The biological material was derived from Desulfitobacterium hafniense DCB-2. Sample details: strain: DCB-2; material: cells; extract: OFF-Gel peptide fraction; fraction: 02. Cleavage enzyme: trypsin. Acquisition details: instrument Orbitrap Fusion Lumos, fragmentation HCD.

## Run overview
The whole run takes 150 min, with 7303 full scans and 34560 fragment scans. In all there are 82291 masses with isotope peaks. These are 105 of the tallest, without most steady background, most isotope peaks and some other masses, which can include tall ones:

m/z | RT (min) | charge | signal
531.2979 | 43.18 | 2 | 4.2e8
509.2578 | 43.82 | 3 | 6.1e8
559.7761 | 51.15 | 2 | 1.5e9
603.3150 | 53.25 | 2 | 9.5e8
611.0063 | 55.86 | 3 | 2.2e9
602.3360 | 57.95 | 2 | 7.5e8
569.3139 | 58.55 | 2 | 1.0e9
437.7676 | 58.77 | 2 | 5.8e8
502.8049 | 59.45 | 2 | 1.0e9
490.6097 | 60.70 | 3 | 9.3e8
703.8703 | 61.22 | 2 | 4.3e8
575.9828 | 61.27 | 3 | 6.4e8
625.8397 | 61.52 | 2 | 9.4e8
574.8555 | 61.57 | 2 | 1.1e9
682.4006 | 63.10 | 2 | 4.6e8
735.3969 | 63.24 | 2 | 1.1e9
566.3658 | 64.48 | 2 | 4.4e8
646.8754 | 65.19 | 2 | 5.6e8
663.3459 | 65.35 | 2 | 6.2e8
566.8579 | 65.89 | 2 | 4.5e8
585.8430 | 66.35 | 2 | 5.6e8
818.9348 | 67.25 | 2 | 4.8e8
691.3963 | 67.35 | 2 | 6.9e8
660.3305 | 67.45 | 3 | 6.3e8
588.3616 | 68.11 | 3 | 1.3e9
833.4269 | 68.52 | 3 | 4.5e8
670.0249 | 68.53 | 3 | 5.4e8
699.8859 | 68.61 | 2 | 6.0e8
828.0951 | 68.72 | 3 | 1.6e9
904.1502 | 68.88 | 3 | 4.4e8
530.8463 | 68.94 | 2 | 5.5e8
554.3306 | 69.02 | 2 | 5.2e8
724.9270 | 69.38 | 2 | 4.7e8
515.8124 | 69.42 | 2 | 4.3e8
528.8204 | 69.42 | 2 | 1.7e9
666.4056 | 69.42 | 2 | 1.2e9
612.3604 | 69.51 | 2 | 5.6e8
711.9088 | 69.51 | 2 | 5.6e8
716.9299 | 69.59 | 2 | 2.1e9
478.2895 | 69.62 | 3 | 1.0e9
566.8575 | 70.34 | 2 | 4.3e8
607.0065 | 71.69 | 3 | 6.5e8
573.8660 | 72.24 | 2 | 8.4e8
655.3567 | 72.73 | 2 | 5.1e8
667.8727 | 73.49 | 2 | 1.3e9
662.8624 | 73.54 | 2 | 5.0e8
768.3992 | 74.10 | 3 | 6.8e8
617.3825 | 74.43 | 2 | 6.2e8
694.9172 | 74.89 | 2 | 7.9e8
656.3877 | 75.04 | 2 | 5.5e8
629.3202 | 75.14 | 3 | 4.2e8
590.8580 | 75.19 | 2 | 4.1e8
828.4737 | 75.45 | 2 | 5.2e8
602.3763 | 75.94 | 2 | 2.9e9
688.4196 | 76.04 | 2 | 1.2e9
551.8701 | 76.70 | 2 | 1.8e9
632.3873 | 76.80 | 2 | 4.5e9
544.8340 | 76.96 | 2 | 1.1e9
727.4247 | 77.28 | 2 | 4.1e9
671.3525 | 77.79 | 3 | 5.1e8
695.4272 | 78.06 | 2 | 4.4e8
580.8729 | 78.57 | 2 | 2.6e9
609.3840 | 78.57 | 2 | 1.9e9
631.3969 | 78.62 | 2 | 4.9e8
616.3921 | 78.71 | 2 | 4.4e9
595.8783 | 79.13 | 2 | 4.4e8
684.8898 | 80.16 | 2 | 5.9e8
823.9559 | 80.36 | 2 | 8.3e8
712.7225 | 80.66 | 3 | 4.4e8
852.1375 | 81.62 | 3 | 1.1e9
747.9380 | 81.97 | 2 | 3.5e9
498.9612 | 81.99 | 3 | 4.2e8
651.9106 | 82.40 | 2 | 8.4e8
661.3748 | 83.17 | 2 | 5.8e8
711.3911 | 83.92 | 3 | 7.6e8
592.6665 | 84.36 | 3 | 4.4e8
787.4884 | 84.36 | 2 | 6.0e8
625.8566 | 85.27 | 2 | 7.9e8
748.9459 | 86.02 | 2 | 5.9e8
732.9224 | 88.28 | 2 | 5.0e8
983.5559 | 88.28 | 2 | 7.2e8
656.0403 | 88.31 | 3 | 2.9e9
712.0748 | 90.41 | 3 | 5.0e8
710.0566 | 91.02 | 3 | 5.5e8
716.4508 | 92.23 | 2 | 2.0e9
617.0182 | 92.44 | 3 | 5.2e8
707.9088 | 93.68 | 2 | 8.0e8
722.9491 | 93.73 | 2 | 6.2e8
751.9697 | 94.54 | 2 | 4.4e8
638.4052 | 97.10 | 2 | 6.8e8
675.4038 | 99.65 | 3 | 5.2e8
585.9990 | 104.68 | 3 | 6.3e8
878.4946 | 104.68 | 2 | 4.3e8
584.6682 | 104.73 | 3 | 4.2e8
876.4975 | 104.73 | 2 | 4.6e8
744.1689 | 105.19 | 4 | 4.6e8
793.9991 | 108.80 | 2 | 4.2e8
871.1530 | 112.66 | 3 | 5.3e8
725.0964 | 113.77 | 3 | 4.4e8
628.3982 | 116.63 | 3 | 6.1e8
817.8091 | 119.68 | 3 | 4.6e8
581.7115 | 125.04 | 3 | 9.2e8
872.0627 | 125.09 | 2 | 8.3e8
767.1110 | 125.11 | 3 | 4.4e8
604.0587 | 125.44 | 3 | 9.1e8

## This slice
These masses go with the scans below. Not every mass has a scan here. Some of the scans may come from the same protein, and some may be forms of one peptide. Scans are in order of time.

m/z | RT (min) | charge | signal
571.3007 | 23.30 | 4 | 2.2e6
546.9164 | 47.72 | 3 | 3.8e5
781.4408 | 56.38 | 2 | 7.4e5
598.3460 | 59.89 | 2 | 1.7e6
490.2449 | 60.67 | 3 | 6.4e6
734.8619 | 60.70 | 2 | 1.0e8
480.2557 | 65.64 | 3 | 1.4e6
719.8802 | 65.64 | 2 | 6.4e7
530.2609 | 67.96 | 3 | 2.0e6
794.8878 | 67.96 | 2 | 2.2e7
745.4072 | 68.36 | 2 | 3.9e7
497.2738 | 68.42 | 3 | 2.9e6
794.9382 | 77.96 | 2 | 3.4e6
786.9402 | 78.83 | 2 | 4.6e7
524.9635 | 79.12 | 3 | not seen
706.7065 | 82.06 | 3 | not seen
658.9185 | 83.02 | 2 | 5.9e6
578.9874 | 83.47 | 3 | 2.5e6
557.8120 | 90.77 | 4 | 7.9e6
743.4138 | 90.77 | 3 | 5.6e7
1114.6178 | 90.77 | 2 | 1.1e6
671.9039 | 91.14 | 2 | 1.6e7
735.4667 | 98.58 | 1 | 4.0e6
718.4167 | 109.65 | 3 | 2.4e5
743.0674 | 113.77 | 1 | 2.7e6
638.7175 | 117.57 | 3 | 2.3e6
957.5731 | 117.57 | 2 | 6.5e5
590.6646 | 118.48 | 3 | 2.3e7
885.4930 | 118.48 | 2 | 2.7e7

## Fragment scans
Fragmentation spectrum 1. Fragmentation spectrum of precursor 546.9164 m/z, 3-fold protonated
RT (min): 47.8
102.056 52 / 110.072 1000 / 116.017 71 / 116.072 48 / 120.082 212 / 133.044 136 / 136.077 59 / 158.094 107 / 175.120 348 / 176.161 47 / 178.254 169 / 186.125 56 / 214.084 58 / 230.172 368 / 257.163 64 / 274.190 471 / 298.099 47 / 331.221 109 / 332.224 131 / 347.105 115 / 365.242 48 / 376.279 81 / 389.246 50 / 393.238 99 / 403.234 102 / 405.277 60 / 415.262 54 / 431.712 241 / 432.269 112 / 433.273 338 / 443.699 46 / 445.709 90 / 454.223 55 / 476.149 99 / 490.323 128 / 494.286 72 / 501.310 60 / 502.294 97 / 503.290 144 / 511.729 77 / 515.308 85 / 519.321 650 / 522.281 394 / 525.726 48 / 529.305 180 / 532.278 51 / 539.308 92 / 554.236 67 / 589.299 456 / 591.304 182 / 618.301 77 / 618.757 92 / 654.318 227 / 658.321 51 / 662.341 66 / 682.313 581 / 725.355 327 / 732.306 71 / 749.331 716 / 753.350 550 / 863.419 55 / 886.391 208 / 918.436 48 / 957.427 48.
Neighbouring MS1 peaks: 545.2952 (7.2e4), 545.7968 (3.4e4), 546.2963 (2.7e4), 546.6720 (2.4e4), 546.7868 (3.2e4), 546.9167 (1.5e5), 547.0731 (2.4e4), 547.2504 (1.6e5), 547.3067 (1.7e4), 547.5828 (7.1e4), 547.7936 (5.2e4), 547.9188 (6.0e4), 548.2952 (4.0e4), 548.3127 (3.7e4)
Leading candidate: (tmt)-YEC(cam)AHC(cam)GEEVR
Probability correct: 99%
From: Uncharacterized protein (Dhaf_0628, B8FV48)
Ions assigned:
102.056 → E immonium
110.072 → H immonium
133.044 → C(cam) immonium
136.077 → Y immonium
158.094 → y(1)-NH3
175.120 → y(1)
230.172 → whole tag
257.163 → y(2)-NH3
274.190 → y(2)
298.099 → HC(cam) internal
347.105 → C(cam)GE internal
365.242 → a(1)
393.238 → b(1)
403.234 → y(3)
443.699 → y(7) 2+
445.709 → b(5) 2+
476.149 → C(cam)GEE internal
494.286 → a(2)
522.281 → b(2)
525.726 → b(6) 2+
532.278 → y(4)
554.236 → b(7) 2+
589.299 → y(5)
618.757 → b(8) 2+
654.318 → a(3)
682.313 → b(3)
725.355 → a(4)
732.306 → y(6)-NH3
749.331 → y(6)
753.350 → b(4)
886.391 → y(7)
957.427 → y(8)

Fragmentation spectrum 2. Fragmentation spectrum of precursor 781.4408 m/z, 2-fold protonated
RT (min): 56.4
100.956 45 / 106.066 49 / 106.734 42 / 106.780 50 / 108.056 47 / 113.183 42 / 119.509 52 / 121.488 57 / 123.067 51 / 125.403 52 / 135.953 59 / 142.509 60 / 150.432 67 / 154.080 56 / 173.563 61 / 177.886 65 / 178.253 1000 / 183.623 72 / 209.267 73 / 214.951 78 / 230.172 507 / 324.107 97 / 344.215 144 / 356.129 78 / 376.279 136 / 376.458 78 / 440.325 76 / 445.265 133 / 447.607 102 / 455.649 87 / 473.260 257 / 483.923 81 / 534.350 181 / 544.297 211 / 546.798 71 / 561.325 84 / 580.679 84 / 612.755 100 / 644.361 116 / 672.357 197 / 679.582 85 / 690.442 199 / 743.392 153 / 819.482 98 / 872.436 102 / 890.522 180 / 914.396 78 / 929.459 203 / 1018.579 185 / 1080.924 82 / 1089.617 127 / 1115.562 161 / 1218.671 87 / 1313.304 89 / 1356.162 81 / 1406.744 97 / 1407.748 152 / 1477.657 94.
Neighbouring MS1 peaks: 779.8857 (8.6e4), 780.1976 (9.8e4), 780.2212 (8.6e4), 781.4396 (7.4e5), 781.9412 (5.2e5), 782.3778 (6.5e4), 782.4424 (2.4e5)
Leading candidate: (tmt)-NEAQAEGVSAK(tmt)
Probability correct: 99%
From: Uncharacterized protein (Dhaf_1123, B8FZV9)
Ions assigned:
230.172 → whole tag
344.215 → b(1)
376.279 → y(1)
445.265 → a(2)
473.260 → b(2)
534.350 → y(3)
544.297 → b(3)
644.361 → a(4)
672.357 → b(4)
690.442 → y(5)
743.392 → b(5)
819.482 → y(6)
872.436 → b(6)
890.522 → y(7)
929.459 → b(7)
1018.579 → y(8)
1089.617 → y(9)
1115.562 → b(9)
1218.671 → y(10)

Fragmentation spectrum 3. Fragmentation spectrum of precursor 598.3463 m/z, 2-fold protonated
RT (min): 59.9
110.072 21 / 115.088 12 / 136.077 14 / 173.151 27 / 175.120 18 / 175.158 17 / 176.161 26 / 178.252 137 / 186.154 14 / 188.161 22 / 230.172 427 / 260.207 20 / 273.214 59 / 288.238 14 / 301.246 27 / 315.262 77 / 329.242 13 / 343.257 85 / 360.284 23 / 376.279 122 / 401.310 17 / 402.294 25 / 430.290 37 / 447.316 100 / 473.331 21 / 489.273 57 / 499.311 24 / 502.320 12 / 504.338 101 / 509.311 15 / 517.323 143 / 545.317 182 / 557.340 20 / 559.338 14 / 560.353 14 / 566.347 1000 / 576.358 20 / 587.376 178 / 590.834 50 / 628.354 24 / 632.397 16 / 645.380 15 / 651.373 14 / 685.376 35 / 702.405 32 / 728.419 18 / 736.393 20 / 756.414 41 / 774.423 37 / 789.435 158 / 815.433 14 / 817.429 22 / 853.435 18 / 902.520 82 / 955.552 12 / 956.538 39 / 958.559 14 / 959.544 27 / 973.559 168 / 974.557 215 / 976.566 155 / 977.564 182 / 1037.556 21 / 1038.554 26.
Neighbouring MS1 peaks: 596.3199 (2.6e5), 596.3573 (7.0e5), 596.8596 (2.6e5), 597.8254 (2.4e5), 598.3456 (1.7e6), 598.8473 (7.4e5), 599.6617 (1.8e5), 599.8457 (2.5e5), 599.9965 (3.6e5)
Leading candidate: (tmt)-LSDM(ox)GAK(tmt)
Probability correct: 99%
From: pyridoxal kinase (Dhaf_2653, B8FW67)
Ions assigned:
230.172 → whole tag
315.262 → a(1)
343.257 → b(1)
376.279 → y(1)
402.294 → a(2)
430.290 → b(2)
447.316 → y(2)
504.338 → y(3)
517.323 → a(3)
545.317 → b(3)
566.347 → p-CH4SO 2+
587.376 → y(4)-CH4SO
628.354 → b(4)-CH4SO
651.373 → y(4)
685.376 → b(5)-CH4SO
702.405 → y(5)-CH4SO
756.414 → b(6)-CH4SO
789.435 → y(6)-CH4SO
853.435 → y(6)

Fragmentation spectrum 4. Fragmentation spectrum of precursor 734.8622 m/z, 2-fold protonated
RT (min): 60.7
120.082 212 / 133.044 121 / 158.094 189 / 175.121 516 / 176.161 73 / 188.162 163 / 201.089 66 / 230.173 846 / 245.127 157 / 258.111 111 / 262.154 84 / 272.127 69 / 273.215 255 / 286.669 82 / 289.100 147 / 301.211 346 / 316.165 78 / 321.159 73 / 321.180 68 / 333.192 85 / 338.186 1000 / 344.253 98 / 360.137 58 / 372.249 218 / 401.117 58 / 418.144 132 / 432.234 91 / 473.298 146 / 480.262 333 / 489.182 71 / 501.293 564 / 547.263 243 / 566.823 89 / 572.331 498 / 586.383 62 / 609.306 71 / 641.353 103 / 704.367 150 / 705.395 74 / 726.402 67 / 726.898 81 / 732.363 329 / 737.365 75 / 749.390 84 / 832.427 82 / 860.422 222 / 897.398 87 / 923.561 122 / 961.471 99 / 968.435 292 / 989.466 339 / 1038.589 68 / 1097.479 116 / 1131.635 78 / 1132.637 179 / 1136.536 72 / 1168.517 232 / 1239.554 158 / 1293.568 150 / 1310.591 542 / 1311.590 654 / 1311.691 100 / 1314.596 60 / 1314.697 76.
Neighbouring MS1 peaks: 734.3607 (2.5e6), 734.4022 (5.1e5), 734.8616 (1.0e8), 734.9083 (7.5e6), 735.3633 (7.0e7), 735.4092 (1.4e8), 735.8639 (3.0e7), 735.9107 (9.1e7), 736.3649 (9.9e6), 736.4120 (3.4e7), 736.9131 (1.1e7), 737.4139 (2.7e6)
Leading candidate: (tmt)-AAEAC(cam)QEFASR
Probability correct: 99%
From: 60 kDa chaperonin (Dhaf_0740, B8FW18)
Ions assigned:
120.082 → F immonium
133.044 → C(cam) immonium
158.094 → y(1)-NH3
175.121 → y(1)
201.089 → AE internal
230.173 → whole tag
245.127 → y(2)-NH3
258.111 → QE internal
262.154 → y(2)
272.127 → AEA internal
273.215 → a(1)
289.100 → C(cam)Q internal
301.211 → b(1)
316.165 → y(3)-NH3
333.192 → y(3)
344.253 → a(2)
360.137 → AC(cam)Q internal
372.249 → b(2)
418.144 → C(cam)QE internal
473.298 → a(3)
480.262 → y(4)
489.182 → EAC(cam)Q internal
501.293 → b(3)
572.331 → b(4)
609.306 → y(5)
704.367 → a(5)
732.363 → b(5)
737.365 → y(6)
832.427 → a(6)
860.422 → b(6)
897.398 → y(7)
961.471 → a(7)
968.435 → y(8)
989.466 → b(7)
1097.479 → y(9)
1136.536 → b(8)
1168.517 → y(10)
Probable second peptide in the scan: (tmt)-SDDIK(tmt)DYR (2+, m/z 735.41): y(2) 338.186, b(2) 432.234, b(3) 547.263, y(5) 923.561, y(6) 1038.589, b(6) 1132.637

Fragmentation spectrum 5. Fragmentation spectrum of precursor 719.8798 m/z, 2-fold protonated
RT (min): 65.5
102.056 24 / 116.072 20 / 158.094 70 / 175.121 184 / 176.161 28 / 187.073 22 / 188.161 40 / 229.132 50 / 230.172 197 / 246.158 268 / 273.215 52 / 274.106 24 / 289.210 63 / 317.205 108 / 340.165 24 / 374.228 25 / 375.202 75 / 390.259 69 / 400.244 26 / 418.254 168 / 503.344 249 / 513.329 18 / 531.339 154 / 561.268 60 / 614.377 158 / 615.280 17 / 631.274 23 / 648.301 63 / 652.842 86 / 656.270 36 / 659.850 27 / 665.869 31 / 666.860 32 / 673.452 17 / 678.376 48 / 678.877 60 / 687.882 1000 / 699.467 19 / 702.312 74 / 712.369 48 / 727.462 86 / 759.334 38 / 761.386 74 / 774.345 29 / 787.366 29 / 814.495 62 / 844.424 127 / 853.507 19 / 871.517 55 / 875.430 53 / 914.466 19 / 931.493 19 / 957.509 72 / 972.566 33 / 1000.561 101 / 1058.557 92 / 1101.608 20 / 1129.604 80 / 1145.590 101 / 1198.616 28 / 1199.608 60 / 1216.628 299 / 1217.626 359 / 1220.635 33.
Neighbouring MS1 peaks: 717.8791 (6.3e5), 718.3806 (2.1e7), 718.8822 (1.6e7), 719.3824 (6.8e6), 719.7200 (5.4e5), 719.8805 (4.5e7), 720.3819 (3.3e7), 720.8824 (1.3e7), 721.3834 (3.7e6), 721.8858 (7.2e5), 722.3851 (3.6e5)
Leading candidate: (tmt)-STIM(ox)LSGEEAR
Probability correct: 99%
From: 60 kDa chaperonin (Dhaf_0740, B8FW18)
Ions assigned:
102.056 → E immonium
158.094 → y(1)-NH3
175.121 → y(1)
229.132 → y(2)-NH3
230.172 → whole tag
246.158 → y(2)
274.106 → SGE internal
289.210 → a(1)
317.205 → b(1)
375.202 → y(3)
390.259 → a(2)
400.244 → b(2)-H2O
418.254 → b(2)
503.344 → a(3)
513.329 → b(3)-H2O
531.339 → b(3)
561.268 → y(5)
614.377 → b(4)-CH4SO
631.274 → y(6)-NH3
648.301 → y(6)
678.376 → b(4)
687.882 → p-CH4SO 2+
727.462 → b(5)-CH4SO
761.386 → y(7)
814.495 → b(6)-CH4SO
844.424 → y(8)-CH4SO
871.517 → b(7)-CH4SO
957.509 → y(9)-CH4SO
1000.561 → b(8)-CH4SO
1058.557 → y(10)-CH4SO
1129.604 → b(9)-CH4SO

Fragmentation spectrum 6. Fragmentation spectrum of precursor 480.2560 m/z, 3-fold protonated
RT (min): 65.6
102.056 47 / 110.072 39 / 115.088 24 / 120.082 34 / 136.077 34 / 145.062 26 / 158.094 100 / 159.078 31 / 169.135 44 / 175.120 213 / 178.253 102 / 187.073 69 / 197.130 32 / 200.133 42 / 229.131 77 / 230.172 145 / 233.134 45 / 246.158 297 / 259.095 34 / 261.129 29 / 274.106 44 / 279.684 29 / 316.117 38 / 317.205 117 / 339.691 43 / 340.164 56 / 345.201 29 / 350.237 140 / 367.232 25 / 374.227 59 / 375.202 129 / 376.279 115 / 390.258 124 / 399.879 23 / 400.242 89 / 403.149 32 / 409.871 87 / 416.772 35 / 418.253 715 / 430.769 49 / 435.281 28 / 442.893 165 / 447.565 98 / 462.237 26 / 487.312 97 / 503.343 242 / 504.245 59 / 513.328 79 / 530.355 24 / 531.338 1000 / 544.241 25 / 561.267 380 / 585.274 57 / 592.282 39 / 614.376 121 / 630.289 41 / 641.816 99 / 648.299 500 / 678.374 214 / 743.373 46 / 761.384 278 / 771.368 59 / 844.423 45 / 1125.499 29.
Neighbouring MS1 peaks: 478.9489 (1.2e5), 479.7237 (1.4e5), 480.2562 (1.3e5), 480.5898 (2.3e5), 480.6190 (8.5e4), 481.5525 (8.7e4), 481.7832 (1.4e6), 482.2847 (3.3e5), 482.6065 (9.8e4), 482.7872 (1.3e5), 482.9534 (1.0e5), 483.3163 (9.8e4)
Same neutral mass as scan 5, at another charge and at about the same time. Shared peaks include scan 5's b(3), b(4), y(1), y(2), y(3), y(5), y(6) and y(7).
Leading candidate: (tmt)-STIM(ox)LSGEEAR
Probability correct: 99%
From: 60 kDa chaperonin (Dhaf_0740, B8FW18)
Ions assigned:
102.056 → E immonium
145.062 → SG internal
158.094 → y(1)-NH3
159.078 → GE-CO internal
175.120 → y(1)
187.073 → GE internal
229.131 → y(2)-NH3
230.172 → whole tag
233.134 → IM(ox)-CO internal
246.158 → y(2)
259.095 → EE internal
261.129 → IM(ox) internal
274.106 → SGE internal
316.117 → GEE internal
317.205 → b(1)
375.202 → y(3)
390.258 → a(2)
400.242 → b(2)-H2O
403.149 → SGEE internal
418.253 → b(2)
503.343 → a(3)
504.245 → y(4)
513.328 → b(3)-H2O
531.338 → b(3)
544.241 → y(5)-NH3
561.267 → y(5)
614.376 → b(4)-CH4SO
630.289 → y(6)-H2O
648.299 → y(6)
678.374 → b(4)
743.373 → y(7)-H2O
761.384 → y(7)
844.423 → y(8)-CH4SO

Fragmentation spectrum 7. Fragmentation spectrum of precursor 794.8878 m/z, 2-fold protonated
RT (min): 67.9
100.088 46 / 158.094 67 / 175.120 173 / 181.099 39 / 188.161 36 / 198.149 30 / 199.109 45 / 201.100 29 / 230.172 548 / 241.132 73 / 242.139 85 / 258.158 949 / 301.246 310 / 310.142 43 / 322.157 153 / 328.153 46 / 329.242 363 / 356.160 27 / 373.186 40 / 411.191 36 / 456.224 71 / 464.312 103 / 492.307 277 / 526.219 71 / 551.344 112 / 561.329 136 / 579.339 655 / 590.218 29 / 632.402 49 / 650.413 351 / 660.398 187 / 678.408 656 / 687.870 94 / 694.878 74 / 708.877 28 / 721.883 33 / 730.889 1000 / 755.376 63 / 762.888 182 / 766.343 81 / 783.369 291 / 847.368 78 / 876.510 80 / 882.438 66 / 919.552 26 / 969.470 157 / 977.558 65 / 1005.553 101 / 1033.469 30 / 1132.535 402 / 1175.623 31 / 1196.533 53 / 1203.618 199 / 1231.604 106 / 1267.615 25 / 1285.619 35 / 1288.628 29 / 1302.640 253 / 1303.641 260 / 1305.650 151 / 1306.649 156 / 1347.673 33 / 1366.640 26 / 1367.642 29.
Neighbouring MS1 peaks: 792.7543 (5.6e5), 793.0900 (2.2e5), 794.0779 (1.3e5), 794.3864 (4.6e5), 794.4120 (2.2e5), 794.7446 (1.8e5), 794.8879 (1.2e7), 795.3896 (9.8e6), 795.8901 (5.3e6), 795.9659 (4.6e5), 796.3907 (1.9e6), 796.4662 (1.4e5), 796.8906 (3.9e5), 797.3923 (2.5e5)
Leading candidate: (tmt)-VYSVPTEM(ox)DM(ox)R
Probability correct: 99%
From: Adenosylhomocysteinase (ahcY, B8G010)
Ions assigned:
158.094 → y(1)-NH3
175.120 → y(1)
230.172 → whole tag
258.158 → y(2)-CH4SO
301.246 → a(1)
310.142 → PTE-H2O internal
322.157 → y(2)
328.153 → PTE internal
329.242 → b(1)
373.186 → y(3)-CH4SO
464.312 → a(2)
492.307 → b(2)
551.344 → a(3)
561.329 → b(3)-H2O
579.339 → b(3)
590.218 → PTEM(ox)D internal
650.413 → a(4)
660.398 → b(4)-H2O
678.408 → b(4)
762.888 → p-CH4SO 2+
847.368 → y(7)-CH4SO
876.510 → b(6)
977.558 → a(7)
1005.553 → b(7)
1033.469 → y(9)-CH4SO
1196.533 → y(10)-CH4SO
1203.618 → b(9)-CH4SO
1267.615 → b(9)

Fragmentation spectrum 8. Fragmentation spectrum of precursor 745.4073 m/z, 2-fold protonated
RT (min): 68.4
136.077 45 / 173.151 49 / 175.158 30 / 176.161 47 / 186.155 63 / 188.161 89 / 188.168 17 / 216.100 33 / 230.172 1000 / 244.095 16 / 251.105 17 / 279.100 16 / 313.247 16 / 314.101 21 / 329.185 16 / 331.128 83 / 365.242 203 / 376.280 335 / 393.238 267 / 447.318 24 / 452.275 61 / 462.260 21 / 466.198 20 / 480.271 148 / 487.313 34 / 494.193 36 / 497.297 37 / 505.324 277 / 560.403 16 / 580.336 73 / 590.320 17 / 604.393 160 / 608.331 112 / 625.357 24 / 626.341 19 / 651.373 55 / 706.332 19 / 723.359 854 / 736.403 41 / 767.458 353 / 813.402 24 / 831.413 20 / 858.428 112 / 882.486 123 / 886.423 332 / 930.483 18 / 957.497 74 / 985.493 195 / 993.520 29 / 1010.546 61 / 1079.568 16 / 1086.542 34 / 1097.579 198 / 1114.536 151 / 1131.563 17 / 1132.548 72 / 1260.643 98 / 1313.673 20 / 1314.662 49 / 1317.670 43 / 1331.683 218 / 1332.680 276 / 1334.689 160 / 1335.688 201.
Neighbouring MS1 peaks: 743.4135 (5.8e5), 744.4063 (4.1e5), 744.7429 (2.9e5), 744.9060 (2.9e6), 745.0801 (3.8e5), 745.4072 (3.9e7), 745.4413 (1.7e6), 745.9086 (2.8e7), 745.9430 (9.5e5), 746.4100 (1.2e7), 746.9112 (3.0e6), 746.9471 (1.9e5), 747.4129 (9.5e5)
Leading candidate: (tmt)-YSQDYVEK(tmt)
Probability correct: 99%
From: pyridoxal kinase (Dhaf_2653, B8FW67)
Ions assigned:
136.077 → Y immonium
216.100 → SQ internal
230.172 → whole tag
244.095 → QD internal
251.105 → DY-CO internal
279.100 → DY internal
331.128 → SQD internal
365.242 → a(1)
376.280 → y(1)
393.238 → b(1)
452.275 → a(2)
462.260 → b(2)-H2O
480.271 → b(2)
487.313 → y(2)-H2O
494.193 → SQDY internal
505.324 → y(2)
580.336 → a(3)
590.320 → b(3)-H2O
604.393 → y(3)
608.331 → b(3)
706.332 → b(4)-NH3
723.359 → b(4)
736.403 → p-H2O 2+
767.458 → y(4)
858.428 → a(5)
882.486 → y(5)
886.423 → b(5)
957.497 → a(6)
985.493 → b(6)
993.520 → y(6)-NH3
1010.546 → y(6)
1079.568 → y(7)-H2O
1086.542 → a(7)
1097.579 → y(7)
1114.536 → b(7)

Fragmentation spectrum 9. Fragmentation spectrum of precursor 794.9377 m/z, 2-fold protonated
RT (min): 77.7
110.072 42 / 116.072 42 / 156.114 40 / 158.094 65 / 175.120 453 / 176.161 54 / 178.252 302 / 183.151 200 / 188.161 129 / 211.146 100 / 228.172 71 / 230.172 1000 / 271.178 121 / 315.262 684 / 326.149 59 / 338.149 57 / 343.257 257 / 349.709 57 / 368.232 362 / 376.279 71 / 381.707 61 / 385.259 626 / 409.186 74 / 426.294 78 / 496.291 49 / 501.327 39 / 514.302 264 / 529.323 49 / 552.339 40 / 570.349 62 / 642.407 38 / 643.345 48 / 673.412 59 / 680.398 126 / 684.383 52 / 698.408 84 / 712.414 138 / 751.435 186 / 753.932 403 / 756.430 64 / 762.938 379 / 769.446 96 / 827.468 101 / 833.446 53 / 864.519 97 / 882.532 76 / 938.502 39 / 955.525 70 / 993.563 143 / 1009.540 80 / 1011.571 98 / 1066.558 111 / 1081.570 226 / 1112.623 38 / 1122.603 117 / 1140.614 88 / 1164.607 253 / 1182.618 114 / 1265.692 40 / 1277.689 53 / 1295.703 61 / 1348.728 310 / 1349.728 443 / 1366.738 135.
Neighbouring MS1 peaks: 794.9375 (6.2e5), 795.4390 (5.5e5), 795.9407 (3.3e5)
Leading candidate: (tmt)-IM(diox)QQALEEPLR
Probability correct: 90%
From: 60 kDa chaperonin (Dhaf_0740, B8FW18)
Ions assigned:
158.094 → y(1)-NH3
175.120 → y(1)
230.172 → whole tag
271.178 → y(2)-NH3
315.262 → a(1)
343.257 → b(1)
368.232 → y(3)-NH3
385.259 → y(3)
496.291 → y(4)-H2O
514.302 → y(4)
643.345 → y(5)
756.430 → y(6)
827.468 → y(7)
833.446 → b(5)
938.502 → y(8)-NH3
955.525 → y(8)
1066.558 → y(9)-NH3

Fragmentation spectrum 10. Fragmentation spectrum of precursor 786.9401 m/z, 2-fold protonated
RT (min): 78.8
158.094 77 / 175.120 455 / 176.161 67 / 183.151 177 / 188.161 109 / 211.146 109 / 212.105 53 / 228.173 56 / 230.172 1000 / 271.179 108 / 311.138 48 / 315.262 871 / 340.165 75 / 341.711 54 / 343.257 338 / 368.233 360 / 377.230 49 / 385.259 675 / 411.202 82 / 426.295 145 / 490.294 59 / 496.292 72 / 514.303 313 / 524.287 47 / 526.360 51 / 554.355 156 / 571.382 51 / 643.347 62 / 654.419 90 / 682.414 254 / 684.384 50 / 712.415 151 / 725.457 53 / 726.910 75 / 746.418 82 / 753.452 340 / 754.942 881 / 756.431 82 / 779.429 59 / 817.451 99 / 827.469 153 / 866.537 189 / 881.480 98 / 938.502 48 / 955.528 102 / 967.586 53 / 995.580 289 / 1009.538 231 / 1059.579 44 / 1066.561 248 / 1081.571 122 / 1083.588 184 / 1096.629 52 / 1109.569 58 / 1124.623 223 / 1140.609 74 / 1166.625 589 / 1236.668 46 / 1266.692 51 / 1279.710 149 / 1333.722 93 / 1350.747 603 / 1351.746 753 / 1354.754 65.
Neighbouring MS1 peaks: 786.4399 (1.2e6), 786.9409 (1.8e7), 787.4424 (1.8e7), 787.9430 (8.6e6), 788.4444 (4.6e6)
Against scan 9, this peptide measures about 16.00 Da lighter. The peaks in common include that scan's b(1), y(1), y(3), y(4), y(5), y(6), y(7) and y(8). Moved by the same mass: scan 9's b(5) to 817.451.
Leading candidate: (tmt)-IM(ox)QQALEEPLR
Probability correct: 99%
From: 60 kDa chaperonin (Dhaf_0740, B8FW18)
Ions assigned:
158.094 → y(1)-NH3
175.120 → y(1)
230.172 → whole tag
271.179 → y(2)-NH3
315.262 → a(1)
343.257 → b(1)
368.233 → y(3)-NH3
385.259 → y(3)
426.295 → b(2)-CH4SO
490.294 → b(2)
496.292 → y(4)-H2O
514.303 → y(4)
554.355 → b(3)-CH4SO
643.347 → y(5)
682.414 → b(4)-CH4SO
746.418 → b(4)
753.452 → b(5)-CH4SO
754.942 → p-CH4SO 2+
756.431 → y(6)
817.451 → b(5)
827.469 → y(7)
866.537 → b(6)-CH4SO
938.502 → y(8)-NH3
955.528 → y(8)
995.580 → b(7)-CH4SO
1059.579 → b(7)
1066.561 → y(9)-NH3
1083.588 → y(9)
1124.623 → b(8)-CH4SO
1166.625 → y(10)-CH4SO

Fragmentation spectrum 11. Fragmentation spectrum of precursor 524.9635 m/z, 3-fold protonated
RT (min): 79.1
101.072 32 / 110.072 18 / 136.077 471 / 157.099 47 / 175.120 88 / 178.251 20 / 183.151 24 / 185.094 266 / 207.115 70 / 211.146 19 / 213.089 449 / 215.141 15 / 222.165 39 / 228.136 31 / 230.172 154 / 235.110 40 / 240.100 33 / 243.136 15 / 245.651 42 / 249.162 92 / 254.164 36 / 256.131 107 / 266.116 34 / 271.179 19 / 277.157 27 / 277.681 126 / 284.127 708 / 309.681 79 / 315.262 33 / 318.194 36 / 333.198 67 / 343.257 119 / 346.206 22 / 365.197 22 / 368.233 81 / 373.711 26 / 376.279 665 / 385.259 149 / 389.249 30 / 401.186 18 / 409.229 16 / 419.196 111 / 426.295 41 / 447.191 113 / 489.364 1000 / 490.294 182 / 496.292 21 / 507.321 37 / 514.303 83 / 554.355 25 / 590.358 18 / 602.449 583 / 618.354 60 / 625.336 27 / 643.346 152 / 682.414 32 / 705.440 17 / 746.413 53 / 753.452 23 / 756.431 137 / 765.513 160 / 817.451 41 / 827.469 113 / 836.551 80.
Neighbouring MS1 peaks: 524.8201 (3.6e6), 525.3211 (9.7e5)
The same neutral mass as scan 10, in a different charge state and at about the same time. The peaks in common include scan 10's b(4), b(5), y(1), y(3), y(4), y(5), y(6) and y(7).
Leading candidate: (tmt)-IM(ox)QQALEEPLR
Probability correct: 99%
From: 60 kDa chaperonin (Dhaf_0740, B8FW18)
Ions assigned:
101.072 → Q immonium
175.120 → y(1)
230.172 → whole tag
271.179 → y(2)-NH3
315.262 → a(1)
343.257 → b(1)
368.233 → y(3)-NH3
385.259 → y(3)
426.295 → b(2)-CH4SO
490.294 → b(2)
496.292 → y(4)-H2O
514.303 → y(4)
554.355 → b(3)-CH4SO
590.358 → a(3)
618.354 → b(3)
625.336 → y(5)-H2O
643.346 → y(5)
682.414 → b(4)-CH4SO
746.413 → b(4)
753.452 → b(5)-CH4SO
756.431 → y(6)
817.451 → b(5)
827.469 → y(7)

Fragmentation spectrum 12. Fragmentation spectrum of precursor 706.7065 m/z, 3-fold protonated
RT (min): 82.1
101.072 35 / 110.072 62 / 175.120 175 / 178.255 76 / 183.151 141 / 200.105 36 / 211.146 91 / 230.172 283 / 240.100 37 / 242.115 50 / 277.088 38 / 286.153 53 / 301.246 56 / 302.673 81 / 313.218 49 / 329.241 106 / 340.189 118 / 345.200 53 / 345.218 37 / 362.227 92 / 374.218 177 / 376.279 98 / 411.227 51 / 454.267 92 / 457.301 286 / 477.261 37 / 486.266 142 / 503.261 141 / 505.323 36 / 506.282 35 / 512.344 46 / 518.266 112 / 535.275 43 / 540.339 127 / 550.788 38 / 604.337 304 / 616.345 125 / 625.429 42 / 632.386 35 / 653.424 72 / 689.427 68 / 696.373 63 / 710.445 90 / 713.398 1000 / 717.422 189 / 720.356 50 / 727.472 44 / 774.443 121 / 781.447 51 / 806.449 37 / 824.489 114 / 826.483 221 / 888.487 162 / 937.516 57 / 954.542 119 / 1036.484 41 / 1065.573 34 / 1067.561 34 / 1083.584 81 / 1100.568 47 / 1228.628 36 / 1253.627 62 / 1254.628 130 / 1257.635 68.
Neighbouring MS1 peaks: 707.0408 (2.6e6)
Leading candidate: (tmt)-VQM(ox)IGNM(ox)EQLPLEAQR
Probability correct: 99%
From: Isoprenyl transferase (Dhaf_3705, B8FRG1)
Ions assigned:
101.072 → Q immonium
175.120 → y(1)
183.151 → LP-CO internal
200.105 → AQ internal
211.146 → LP internal
230.172 → whole tag
277.088 → M(ox)E internal
286.153 → y(2)-NH3
301.246 → a(1)
329.241 → b(1)
340.189 → PLE internal
374.218 → y(3)
411.227 → PLEA internal
457.301 → b(2)
503.261 → y(4)
540.339 → b(3)-CH4SO
604.337 → b(3)
616.345 → y(5)
653.424 → b(4)-CH4SO
689.427 → a(4)
696.373 → y(6)-NH3
710.445 → b(5)-CH4SO
713.398 → y(6)
717.422 → b(4)
774.443 → b(5)
824.489 → b(6)-CH4SO
826.483 → y(7)
888.487 → b(6)
937.516 → y(8)-NH3
954.542 → y(8)
1065.573 → y(9)-H2O
1083.584 → y(9)
1100.568 → b(8)-CH4SO
1228.628 → b(9)-CH4SO

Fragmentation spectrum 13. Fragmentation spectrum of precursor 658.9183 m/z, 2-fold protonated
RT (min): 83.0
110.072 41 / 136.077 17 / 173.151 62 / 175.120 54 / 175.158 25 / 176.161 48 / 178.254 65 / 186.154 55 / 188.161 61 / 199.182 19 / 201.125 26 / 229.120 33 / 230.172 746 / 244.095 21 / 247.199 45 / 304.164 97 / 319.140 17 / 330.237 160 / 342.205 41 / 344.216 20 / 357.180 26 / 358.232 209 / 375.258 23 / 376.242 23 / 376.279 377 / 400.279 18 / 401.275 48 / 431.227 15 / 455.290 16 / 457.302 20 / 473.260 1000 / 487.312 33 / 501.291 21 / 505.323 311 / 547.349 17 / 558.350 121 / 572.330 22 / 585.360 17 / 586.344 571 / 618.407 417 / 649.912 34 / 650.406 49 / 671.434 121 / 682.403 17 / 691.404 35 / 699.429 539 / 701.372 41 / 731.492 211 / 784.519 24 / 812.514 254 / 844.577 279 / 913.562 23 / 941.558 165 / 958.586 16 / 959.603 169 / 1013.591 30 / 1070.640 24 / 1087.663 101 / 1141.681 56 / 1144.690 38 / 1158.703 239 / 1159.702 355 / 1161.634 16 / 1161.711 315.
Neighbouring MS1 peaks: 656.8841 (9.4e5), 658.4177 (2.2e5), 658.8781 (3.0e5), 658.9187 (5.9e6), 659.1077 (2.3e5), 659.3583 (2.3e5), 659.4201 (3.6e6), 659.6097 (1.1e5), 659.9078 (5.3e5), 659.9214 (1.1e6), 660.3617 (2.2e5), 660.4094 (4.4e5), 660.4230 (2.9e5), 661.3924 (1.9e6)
Leading candidate: (tmt)-QDLIIEK(tmt)
Probability correct: 99%
From: RsbT co-antagonist protein RsbRD N-terminal domain-containing protein (Dhaf_0255, B8G0Q4)
Ions assigned:
201.125 → DL-CO internal
229.120 → DL internal
230.172 → whole tag
330.237 → a(1)
342.205 → DLI internal
358.232 → b(1)
376.279 → y(1)
455.290 → DLII internal
473.260 → b(2)
487.312 → y(2)-H2O
505.323 → y(2)
558.350 → a(3)
586.344 → b(3)
618.407 → y(3)
649.912 → p-H2O 2+
650.406 → p-NH3 2+
671.434 → a(4)
682.403 → b(4)-NH3
699.429 → b(4)
731.492 → y(4)
784.519 → a(5)
812.514 → b(5)
844.577 → y(5)
913.562 → a(6)
941.558 → b(6)
959.603 → y(6)

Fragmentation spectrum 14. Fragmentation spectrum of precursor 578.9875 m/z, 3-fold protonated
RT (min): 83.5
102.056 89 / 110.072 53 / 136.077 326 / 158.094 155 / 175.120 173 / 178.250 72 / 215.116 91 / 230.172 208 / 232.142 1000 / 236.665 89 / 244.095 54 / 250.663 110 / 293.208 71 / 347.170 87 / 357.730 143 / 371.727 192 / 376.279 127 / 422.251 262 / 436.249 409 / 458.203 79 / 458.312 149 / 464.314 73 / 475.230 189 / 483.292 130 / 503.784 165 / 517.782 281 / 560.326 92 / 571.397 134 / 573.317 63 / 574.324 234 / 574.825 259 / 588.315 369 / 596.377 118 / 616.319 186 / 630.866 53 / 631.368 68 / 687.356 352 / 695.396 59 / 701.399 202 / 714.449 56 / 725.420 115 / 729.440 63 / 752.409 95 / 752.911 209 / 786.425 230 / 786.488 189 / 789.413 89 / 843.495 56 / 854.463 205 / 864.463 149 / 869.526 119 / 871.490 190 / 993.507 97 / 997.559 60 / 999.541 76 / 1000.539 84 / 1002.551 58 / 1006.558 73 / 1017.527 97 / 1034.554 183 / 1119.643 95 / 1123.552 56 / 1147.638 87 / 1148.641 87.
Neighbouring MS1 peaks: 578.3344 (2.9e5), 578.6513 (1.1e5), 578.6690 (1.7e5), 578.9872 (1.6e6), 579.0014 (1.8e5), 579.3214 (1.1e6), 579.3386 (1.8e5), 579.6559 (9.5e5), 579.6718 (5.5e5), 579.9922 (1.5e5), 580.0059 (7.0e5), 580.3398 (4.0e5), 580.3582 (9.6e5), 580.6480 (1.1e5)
Leading candidate: (tmt)-RNIEEYLLQDGR
Probability correct: 99%
From: Adenosylhomocysteinase (ahcY, B8G010)
Ions assigned:
102.056 → E immonium
136.077 → Y immonium
158.094 → y(1)-NH3
175.120 → y(1)
215.116 → y(2)-NH3
230.172 → whole tag
232.142 → y(2)
244.095 → QD internal
250.663 → b(2) 2+
347.170 → y(3)
371.727 → b(4) 2+
436.249 → b(5) 2+
458.203 → y(4)-NH3
475.230 → y(4)
483.292 → b(2)-NH3
517.782 → b(6) 2+
573.317 → p-NH3 3+
574.324 → b(7) 2+
574.825 → b(7) 2+ 13C
588.315 → y(5)
596.377 → b(3)-NH3
630.866 → b(8) 2+
631.368 → b(8) 2+ 13C
701.399 → y(6)
725.420 → b(4)-NH3
752.409 → b(10) 2+
843.495 → a(5)
854.463 → b(5)-NH3
864.463 → y(7)
871.490 → b(5)
993.507 → y(8)
1006.558 → a(6)
1017.527 → b(6)-NH3
1034.554 → b(6)
1119.643 → a(7)
1147.638 → b(7)
1148.641 → b(7) 13C

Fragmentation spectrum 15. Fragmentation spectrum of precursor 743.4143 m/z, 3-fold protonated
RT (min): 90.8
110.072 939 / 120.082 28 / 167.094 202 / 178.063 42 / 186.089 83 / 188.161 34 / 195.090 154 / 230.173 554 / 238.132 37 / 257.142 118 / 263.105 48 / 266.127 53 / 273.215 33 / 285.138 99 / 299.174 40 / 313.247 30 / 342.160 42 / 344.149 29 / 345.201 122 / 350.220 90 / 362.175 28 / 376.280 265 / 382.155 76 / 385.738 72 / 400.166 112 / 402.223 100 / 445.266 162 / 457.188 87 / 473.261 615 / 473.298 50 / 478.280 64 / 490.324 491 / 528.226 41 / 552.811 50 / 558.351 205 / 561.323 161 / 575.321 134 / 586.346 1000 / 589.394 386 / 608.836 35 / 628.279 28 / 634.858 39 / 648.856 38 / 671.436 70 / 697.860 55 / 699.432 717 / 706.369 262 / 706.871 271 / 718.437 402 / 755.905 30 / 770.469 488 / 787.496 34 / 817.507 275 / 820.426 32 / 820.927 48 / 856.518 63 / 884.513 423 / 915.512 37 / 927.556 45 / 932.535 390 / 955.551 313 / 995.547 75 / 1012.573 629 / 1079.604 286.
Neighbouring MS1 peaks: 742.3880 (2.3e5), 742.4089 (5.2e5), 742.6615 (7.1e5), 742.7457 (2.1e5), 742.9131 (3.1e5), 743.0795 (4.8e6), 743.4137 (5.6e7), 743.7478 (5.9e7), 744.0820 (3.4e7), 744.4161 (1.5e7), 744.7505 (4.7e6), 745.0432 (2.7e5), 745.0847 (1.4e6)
Leading candidate: (tmt)-DGAILANAGHFDVEVNK(tmt)
Probability correct: 99%
From: Adenosylhomocysteinase (ahcY, B8G010)
Ions assigned:
110.072 → H immonium
120.082 → F immonium
167.094 → GH-CO internal
186.089 → AN internal
195.090 → GH internal
230.173 → whole tag
257.142 → HF-CO internal
263.105 → FD internal
266.127 → AGH internal
285.138 → HF internal
299.174 → LAN internal
342.160 → GHF internal
344.149 → DVE internal
345.201 → b(1)
362.175 → FDV internal
376.280 → y(1)
400.166 → HFD internal
402.223 → b(2)
445.266 → a(3)
457.188 → GHFD internal
473.261 → b(3)
473.298 → y(2)-NH3
490.324 → y(2)
558.351 → a(4)
575.321 → b(10) 2+
586.346 → b(4)
589.394 → y(3)
608.836 → y(8) 2+
648.856 → b(11) 2+
671.436 → a(5)
697.860 → b(12)-NH3 2+
699.432 → b(5)
706.369 → b(12) 2+
706.871 → b(12) 2+ 13C
718.437 → y(4)
755.905 → b(13) 2+
770.469 → b(6)
817.507 → y(5)
820.426 → b(14) 2+
820.927 → b(14) 2+ 13C
856.518 → a(7)
884.513 → b(7)
915.512 → y(6)-NH3
927.556 → a(8)
932.535 → y(6)
955.551 → b(8)
995.547 → b(9)-NH3
1012.573 → b(9)
1079.604 → y(7)

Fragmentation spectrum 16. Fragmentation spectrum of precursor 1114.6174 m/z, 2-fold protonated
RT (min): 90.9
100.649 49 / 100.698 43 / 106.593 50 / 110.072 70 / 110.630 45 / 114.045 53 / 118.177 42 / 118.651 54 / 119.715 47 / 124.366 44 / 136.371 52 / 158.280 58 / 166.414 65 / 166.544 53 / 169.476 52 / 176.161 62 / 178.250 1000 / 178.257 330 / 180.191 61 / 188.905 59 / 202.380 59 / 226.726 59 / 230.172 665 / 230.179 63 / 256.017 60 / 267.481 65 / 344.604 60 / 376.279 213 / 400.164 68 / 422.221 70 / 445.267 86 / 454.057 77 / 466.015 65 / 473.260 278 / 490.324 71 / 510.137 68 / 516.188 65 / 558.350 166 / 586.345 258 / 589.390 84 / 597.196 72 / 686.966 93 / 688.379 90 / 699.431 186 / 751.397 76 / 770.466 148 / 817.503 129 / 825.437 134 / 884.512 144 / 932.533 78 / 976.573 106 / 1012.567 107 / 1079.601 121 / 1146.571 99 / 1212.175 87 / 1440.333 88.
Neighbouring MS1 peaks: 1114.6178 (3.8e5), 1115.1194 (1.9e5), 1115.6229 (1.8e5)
Same neutral mass as scan 15, at another charge and at about the same time. Recurring here: scan 15's b(7), b(9), y(1), y(2), y(3), y(5), y(6) and y(7).
Leading candidate: (tmt)-DGAILANAGHFDVEVNK(tmt)
Probability correct: 99%
From: Adenosylhomocysteinase (ahcY, B8G010)
Ions assigned:
110.072 → H immonium
230.172 → whole tag
376.279 → y(1)
400.164 → HFD internal
445.267 → a(3)
473.260 → b(3)
490.324 → y(2)
558.350 → a(4)
586.345 → b(4)
589.390 → y(3)
699.431 → b(5)
770.466 → b(6)
817.503 → y(5)
884.512 → b(7)
932.533 → y(6)
1012.567 → b(9)
1079.601 → y(7)

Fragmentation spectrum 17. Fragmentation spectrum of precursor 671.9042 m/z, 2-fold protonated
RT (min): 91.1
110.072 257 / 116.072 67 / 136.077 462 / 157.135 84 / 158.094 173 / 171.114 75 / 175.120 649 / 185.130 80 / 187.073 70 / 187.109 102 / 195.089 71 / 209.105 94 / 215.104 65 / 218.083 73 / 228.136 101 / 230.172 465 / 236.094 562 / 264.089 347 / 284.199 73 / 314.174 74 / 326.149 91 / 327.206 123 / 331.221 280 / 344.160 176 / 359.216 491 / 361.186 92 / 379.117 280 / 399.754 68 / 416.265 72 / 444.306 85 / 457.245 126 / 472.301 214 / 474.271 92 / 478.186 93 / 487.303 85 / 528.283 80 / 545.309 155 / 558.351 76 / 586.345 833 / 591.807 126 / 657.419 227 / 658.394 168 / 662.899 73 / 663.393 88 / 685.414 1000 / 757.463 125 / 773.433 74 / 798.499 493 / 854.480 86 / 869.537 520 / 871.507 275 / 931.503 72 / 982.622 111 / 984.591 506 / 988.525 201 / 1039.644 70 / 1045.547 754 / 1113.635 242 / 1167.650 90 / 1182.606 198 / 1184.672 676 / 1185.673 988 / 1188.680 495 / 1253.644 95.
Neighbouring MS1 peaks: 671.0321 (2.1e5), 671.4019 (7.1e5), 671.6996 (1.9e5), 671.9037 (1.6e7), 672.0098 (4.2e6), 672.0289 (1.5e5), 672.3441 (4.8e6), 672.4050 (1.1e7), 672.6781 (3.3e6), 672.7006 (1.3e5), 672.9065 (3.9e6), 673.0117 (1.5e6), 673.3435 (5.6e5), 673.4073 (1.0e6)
Leading candidate: (tmt)-ELNVIALGER
Probability correct: 99%
From: Transport system permease protein (Dhaf_3251, B8G1L7)
Ions assigned:
157.135 → IA-CO internal
158.094 → y(1)-NH3
171.114 → LG internal
175.120 → y(1)
185.130 → IA internal
187.073 → GE internal
228.136 → LN internal
230.172 → whole tag
284.199 → VIA internal
327.206 → LNV internal
331.221 → a(1)
344.160 → y(3)-NH3
359.216 → b(1)
361.186 → y(3)
444.306 → a(2)
457.245 → y(4)-NH3
472.301 → b(2)
474.271 → y(4)
528.283 → y(5)-NH3
545.309 → y(5)
558.351 → a(3)
586.345 → b(3)
657.419 → a(4)
658.394 → y(6)
662.899 → p-H2O 2+
663.393 → p-NH3 2+
685.414 → b(4)
757.463 → y(7)
798.499 → b(5)
854.480 → y(8)-NH3
869.537 → b(6)
871.507 → y(8)
982.622 → b(7)
984.591 → y(9)
1039.644 → b(8)

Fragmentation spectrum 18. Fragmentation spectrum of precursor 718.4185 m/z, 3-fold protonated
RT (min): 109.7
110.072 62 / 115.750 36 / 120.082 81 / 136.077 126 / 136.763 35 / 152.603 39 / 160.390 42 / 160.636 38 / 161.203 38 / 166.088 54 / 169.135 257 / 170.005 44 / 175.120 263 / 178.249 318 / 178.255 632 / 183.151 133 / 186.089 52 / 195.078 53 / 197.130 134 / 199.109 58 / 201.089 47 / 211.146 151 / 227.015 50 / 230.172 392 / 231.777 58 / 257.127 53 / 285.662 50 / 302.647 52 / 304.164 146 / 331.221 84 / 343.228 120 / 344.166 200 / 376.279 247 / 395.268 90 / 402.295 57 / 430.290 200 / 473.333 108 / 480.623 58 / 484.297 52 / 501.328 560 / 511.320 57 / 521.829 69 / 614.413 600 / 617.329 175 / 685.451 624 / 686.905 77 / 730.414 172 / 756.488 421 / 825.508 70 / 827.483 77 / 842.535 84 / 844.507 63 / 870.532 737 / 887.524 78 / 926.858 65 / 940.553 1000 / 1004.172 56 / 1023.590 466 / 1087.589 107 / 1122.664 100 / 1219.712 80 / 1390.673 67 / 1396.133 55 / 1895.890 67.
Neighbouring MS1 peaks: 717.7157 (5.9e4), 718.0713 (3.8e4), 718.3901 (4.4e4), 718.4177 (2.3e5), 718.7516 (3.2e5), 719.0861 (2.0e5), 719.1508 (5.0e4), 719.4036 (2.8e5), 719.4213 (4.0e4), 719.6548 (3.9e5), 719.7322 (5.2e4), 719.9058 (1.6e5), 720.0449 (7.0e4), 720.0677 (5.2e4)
Leading candidate: (tmt)-TVAIAANPVM(ox)PLIAIEER
Probability correct: 50%
Alternative assignments: (tmt)-TVAIAANPVM(ox)PLLAIEER, 50%
From: Haloacid dehalogenase domain protein hydrolase (Dhaf_3082, B8G044)
Ions assigned (best match):
169.135 → PV-CO internal
175.120 → y(1)
183.151 → PL-CO internal
186.089 → AN internal
197.130 → PV internal
211.146 → PL internal
230.172 → whole tag
257.127 → AAN internal
304.164 → y(2)
331.221 → b(1)
344.166 → PVM(ox) internal
395.268 → PLIA internal
402.295 → a(2)
430.290 → b(2)
473.333 → a(3)
501.328 → b(3)
614.413 → b(4)
617.329 → y(5)
685.451 → b(5)
730.414 → y(6)
756.488 → b(6)
842.535 → a(7)
870.532 → b(7)
940.553 → y(8)
1023.590 → y(9)-CH4SO
1087.589 → y(9)
1122.664 → y(10)-CH4SO
1219.712 → y(11)-CH4SO

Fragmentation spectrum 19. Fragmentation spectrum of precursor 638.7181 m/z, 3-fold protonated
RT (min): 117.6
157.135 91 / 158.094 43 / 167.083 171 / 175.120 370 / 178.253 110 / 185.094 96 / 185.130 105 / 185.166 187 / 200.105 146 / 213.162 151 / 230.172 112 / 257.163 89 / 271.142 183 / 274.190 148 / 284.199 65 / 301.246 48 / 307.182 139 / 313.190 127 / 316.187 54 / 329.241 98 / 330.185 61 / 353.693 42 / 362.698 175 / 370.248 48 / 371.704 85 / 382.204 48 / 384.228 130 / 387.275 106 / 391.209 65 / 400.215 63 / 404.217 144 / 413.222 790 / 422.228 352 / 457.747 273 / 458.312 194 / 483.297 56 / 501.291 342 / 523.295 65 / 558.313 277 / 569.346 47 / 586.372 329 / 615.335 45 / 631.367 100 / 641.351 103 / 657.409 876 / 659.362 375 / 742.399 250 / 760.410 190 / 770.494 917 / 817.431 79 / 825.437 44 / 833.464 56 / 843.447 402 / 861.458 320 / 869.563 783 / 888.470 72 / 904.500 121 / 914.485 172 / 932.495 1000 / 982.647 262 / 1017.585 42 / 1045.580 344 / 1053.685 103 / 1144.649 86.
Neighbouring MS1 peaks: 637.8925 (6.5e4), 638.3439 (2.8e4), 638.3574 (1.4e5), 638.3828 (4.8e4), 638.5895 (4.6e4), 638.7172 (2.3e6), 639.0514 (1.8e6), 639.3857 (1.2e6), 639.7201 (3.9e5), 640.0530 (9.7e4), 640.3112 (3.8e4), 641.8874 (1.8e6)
Leading candidate: (tmt)-VGDGTTTAIVLAQALVR
Probability correct: 99%
From: 60 kDa chaperonin (Dhaf_0740, B8FW18)
Ions assigned:
157.135 → AI-CO internal
158.094 → y(1)-NH3
175.120 → y(1)
185.130 → AI internal
185.166 → IV-CO internal
200.105 → AQ internal
213.162 → IV internal
230.172 → whole tag
257.163 → y(2)-NH3
271.142 → AQA internal
274.190 → y(2)
284.199 → AIV internal
301.246 → a(1)
313.190 → LAQ internal
329.241 → b(1)
370.248 → y(3)-NH3
384.228 → LAQA internal
387.275 → y(3)
458.312 → y(4)
501.291 → b(3)
558.313 → b(4)
569.346 → y(5)-NH3
586.372 → y(5)
631.367 → a(5)
641.351 → b(5)-H2O
657.409 → y(6)
659.362 → b(5)
742.399 → b(6)-H2O
760.410 → b(6)
770.494 → y(7)
833.464 → a(7)
843.447 → b(7)-H2O
861.458 → b(7)
869.563 → y(8)
904.500 → a(8)
914.485 → b(8)-H2O
932.495 → b(8)
982.647 → y(9)
1017.585 → a(9)
1045.580 → b(9)
1053.685 → y(10)
1144.649 → b(10)

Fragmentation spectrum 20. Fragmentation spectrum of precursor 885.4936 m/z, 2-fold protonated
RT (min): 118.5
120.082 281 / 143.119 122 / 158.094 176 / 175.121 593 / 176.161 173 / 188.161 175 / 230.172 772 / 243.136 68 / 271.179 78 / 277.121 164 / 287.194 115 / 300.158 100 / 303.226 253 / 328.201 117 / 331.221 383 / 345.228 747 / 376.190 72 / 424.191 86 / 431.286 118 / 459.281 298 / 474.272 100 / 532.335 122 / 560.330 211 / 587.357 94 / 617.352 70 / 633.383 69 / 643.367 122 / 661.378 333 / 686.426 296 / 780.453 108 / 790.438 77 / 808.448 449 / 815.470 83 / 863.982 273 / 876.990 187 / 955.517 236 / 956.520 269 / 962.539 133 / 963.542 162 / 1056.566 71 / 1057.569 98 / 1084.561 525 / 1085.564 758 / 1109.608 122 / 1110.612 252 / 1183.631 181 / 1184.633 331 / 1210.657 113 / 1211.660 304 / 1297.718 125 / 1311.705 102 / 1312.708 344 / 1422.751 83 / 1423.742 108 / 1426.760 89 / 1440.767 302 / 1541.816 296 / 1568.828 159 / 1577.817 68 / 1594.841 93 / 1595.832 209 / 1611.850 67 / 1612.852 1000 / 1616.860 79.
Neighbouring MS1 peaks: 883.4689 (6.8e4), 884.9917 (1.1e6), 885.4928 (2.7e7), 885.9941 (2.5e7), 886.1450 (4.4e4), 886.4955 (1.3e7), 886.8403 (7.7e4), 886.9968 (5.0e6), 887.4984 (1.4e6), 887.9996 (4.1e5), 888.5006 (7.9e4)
Leading candidate: (tmt)-TQTTFFEVLEGIR
Probability correct: 99%
From: 60 kDa chaperonin (Dhaf_0740, B8FW18)
Ions assigned:
120.082 → F immonium
158.094 → y(1)-NH3
175.121 → y(1)
230.172 → whole tag
243.136 → LE internal
271.179 → y(2)-NH3
277.121 → FE internal
300.158 → LEG internal
303.226 → a(1)
328.201 → y(3)-NH3
331.221 → b(1)
345.228 → y(3)
376.190 → FEV internal
424.191 → FFE internal
431.286 → a(2)
459.281 → b(2)
474.272 → y(4)
532.335 → a(3)
560.330 → b(3)
587.357 → y(5)
633.383 → a(4)
643.367 → b(4)-H2O
661.378 → b(4)
686.426 → y(6)
780.453 → a(5)
790.438 → b(5)-H2O
808.448 → b(5)
815.470 → y(7)
955.517 → b(6)
956.520 → b(6) 13C
962.539 → y(8)
1056.566 → a(7)
1084.561 → b(7)
1109.608 → y(9)
1183.631 → b(8)
1210.657 → y(10)
1311.705 → y(11)
1422.751 → y(12)-NH3
1423.742 → y(12)-NH3 13C

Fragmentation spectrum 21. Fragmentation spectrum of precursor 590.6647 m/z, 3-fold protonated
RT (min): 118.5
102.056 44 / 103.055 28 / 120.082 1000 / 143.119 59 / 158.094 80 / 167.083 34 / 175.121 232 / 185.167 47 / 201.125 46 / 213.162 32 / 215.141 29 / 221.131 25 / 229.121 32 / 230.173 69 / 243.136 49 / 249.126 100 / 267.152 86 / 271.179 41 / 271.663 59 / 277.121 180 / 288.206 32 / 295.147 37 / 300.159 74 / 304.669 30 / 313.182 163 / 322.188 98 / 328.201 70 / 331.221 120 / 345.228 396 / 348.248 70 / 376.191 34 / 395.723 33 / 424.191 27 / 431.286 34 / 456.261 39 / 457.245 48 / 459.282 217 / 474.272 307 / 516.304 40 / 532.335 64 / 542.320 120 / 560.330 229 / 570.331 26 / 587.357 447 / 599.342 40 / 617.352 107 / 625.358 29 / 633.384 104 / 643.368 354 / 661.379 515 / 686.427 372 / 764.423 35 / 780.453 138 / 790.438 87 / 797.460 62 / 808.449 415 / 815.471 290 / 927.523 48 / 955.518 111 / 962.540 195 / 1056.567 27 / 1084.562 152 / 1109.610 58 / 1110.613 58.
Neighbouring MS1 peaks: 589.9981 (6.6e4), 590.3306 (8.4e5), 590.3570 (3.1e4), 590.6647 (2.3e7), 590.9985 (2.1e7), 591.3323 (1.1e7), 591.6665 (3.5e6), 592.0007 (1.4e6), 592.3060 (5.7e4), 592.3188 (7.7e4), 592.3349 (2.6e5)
Same neutral mass as scan 20, in a different charge state and at about the same time. Shared peaks include that scan's y(1), y(3), y(4), y(5), y(6), y(7), y(8) and y(9).
Leading candidate: (tmt)-TQTTFFEVLEGIR
Probability correct: 99%
From: 60 kDa chaperonin (Dhaf_0740, B8FW18)
Ions assigned:
102.056 → E immonium
120.082 → F immonium
158.094 → y(1)-NH3
175.121 → y(1)
185.167 → VL-CO internal
201.125 → EV-CO internal
213.162 → VL internal
215.141 → LE-CO internal
221.131 → TF-CO internal
229.121 → EV internal
230.173 → whole tag
243.136 → LE internal
249.126 → TF internal
267.152 → FF-CO internal
271.179 → y(2)-NH3
277.121 → FE internal
288.206 → y(2)
295.147 → FF internal
300.159 → LEG internal
328.201 → y(3)-NH3
331.221 → b(1)
345.228 → y(3)
376.191 → FEV internal
424.191 → FFE internal
431.286 → a(2)
456.261 → y(4)-H2O
457.245 → y(4)-NH3
459.282 → b(2)
474.272 → y(4)
532.335 → a(3)
542.320 → b(3)-H2O
560.330 → b(3)
570.331 → y(5)-NH3
587.357 → y(5)
633.384 → a(4)
643.368 → b(4)-H2O
661.379 → b(4)
686.427 → y(6)
780.453 → a(5)
790.438 → b(5)-H2O
797.460 → y(7)-H2O
808.449 → b(5)
815.471 → y(7)
927.523 → a(6)
955.518 → b(6)
962.540 → y(8)
1056.567 → a(7)
1084.562 → b(7)
1109.610 → y(9)
1110.613 → y(9) 13C

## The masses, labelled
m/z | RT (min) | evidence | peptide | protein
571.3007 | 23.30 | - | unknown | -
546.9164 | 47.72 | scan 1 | (tmt)-YEC(cam)AHC(cam)GEEVR | Uncharacterized protein (B8FV48)
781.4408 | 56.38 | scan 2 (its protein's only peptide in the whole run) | (tmt)-NEAQAEGVSAK(tmt) | Uncharacterized protein (B8FZV9) (rests on one peptide)
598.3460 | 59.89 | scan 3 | (tmt)-LSDM(ox)GAK(tmt) | pyridoxal kinase (B8FW67)
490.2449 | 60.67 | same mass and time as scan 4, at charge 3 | (tmt)-AAEAC(cam)QEFASR | 60 kDa chaperonin (B8FW18)
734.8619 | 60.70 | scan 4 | (tmt)-AAEAC(cam)QEFASR | 60 kDa chaperonin (B8FW18)
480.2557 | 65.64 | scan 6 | (tmt)-STIM(ox)LSGEEAR | 60 kDa chaperonin (B8FW18)
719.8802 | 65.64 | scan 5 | (tmt)-STIM(ox)LSGEEAR | 60 kDa chaperonin (B8FW18)
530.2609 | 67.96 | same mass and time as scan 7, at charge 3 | (tmt)-VYSVPTEM(ox)DM(ox)R | ahcY
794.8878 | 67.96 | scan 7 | (tmt)-VYSVPTEM(ox)DM(ox)R | ahcY
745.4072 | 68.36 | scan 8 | (tmt)-YSQDYVEK(tmt) | pyridoxal kinase (B8FW67)
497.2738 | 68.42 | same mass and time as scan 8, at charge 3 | (tmt)-YSQDYVEK(tmt) | pyridoxal kinase (B8FW67)
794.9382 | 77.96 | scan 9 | (tmt)-IM(diox)QQALEEPLR | 60 kDa chaperonin (B8FW18)
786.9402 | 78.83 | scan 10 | (tmt)-IM(ox)QQALEEPLR | 60 kDa chaperonin (B8FW18)
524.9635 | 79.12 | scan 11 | (tmt)-IM(ox)QQALEEPLR | 60 kDa chaperonin (B8FW18)
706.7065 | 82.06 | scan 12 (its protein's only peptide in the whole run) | (tmt)-VQM(ox)IGNM(ox)EQLPLEAQR | Isoprenyl transferase (B8FRG1) (rests on one peptide)
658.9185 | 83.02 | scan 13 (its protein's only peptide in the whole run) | (tmt)-QDLIIEK(tmt) | RsbT co-antagonist protein RsbRD N-terminal domain-containing protein (B8G0Q4) (rests on one peptide)
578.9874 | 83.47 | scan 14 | (tmt)-RNIEEYLLQDGR | ahcY
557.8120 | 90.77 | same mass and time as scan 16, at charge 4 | (tmt)-DGAILANAGHFDVEVNK(tmt) | ahcY
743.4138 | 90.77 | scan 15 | (tmt)-DGAILANAGHFDVEVNK(tmt) | ahcY
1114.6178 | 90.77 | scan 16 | (tmt)-DGAILANAGHFDVEVNK(tmt) | ahcY
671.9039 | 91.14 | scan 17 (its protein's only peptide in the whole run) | (tmt)-ELNVIALGER | Transport system permease protein (B8G1L7) (rests on one peptide)
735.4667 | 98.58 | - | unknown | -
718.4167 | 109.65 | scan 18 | (tmt)-TVAIAANPVM(ox)PLIAIEER (I or L uncertain) | Haloacid dehalogenase domain protein hydrolase (B8G044)
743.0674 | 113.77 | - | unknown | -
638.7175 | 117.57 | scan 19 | (tmt)-VGDGTTTAIVLAQALVR | 60 kDa chaperonin (B8FW18)
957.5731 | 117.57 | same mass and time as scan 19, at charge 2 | (tmt)-VGDGTTTAIVLAQALVR | 60 kDa chaperonin (B8FW18)
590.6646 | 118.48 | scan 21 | (tmt)-TQTTFFEVLEGIR | 60 kDa chaperonin (B8FW18)
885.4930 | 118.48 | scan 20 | (tmt)-TQTTFFEVLEGIR | 60 kDa chaperonin (B8FW18)

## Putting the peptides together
- Scans 3 and 8: 2 peptides of pyridoxal kinase (Dhaf_2653, B8FW67). These scans cover residues 161-168 and 173-179 of its 284 residues.
- Scans 4, 5, 6, 9, 10, 11, 19, 20 and 21: 5 peptides of 60 kDa chaperonin (Dhaf_0740, B8FW18). These scans cover residues 2-12, 84-100, 180-192, 344-354 and 440-450 of its 523 residues.
- Scans 7, 14, 15 and 16: 3 peptides of Adenosylhomocysteinase (ahcY, B8G010). These scans cover residues 297-313, 328-339 and 388-398 of its 428 residues.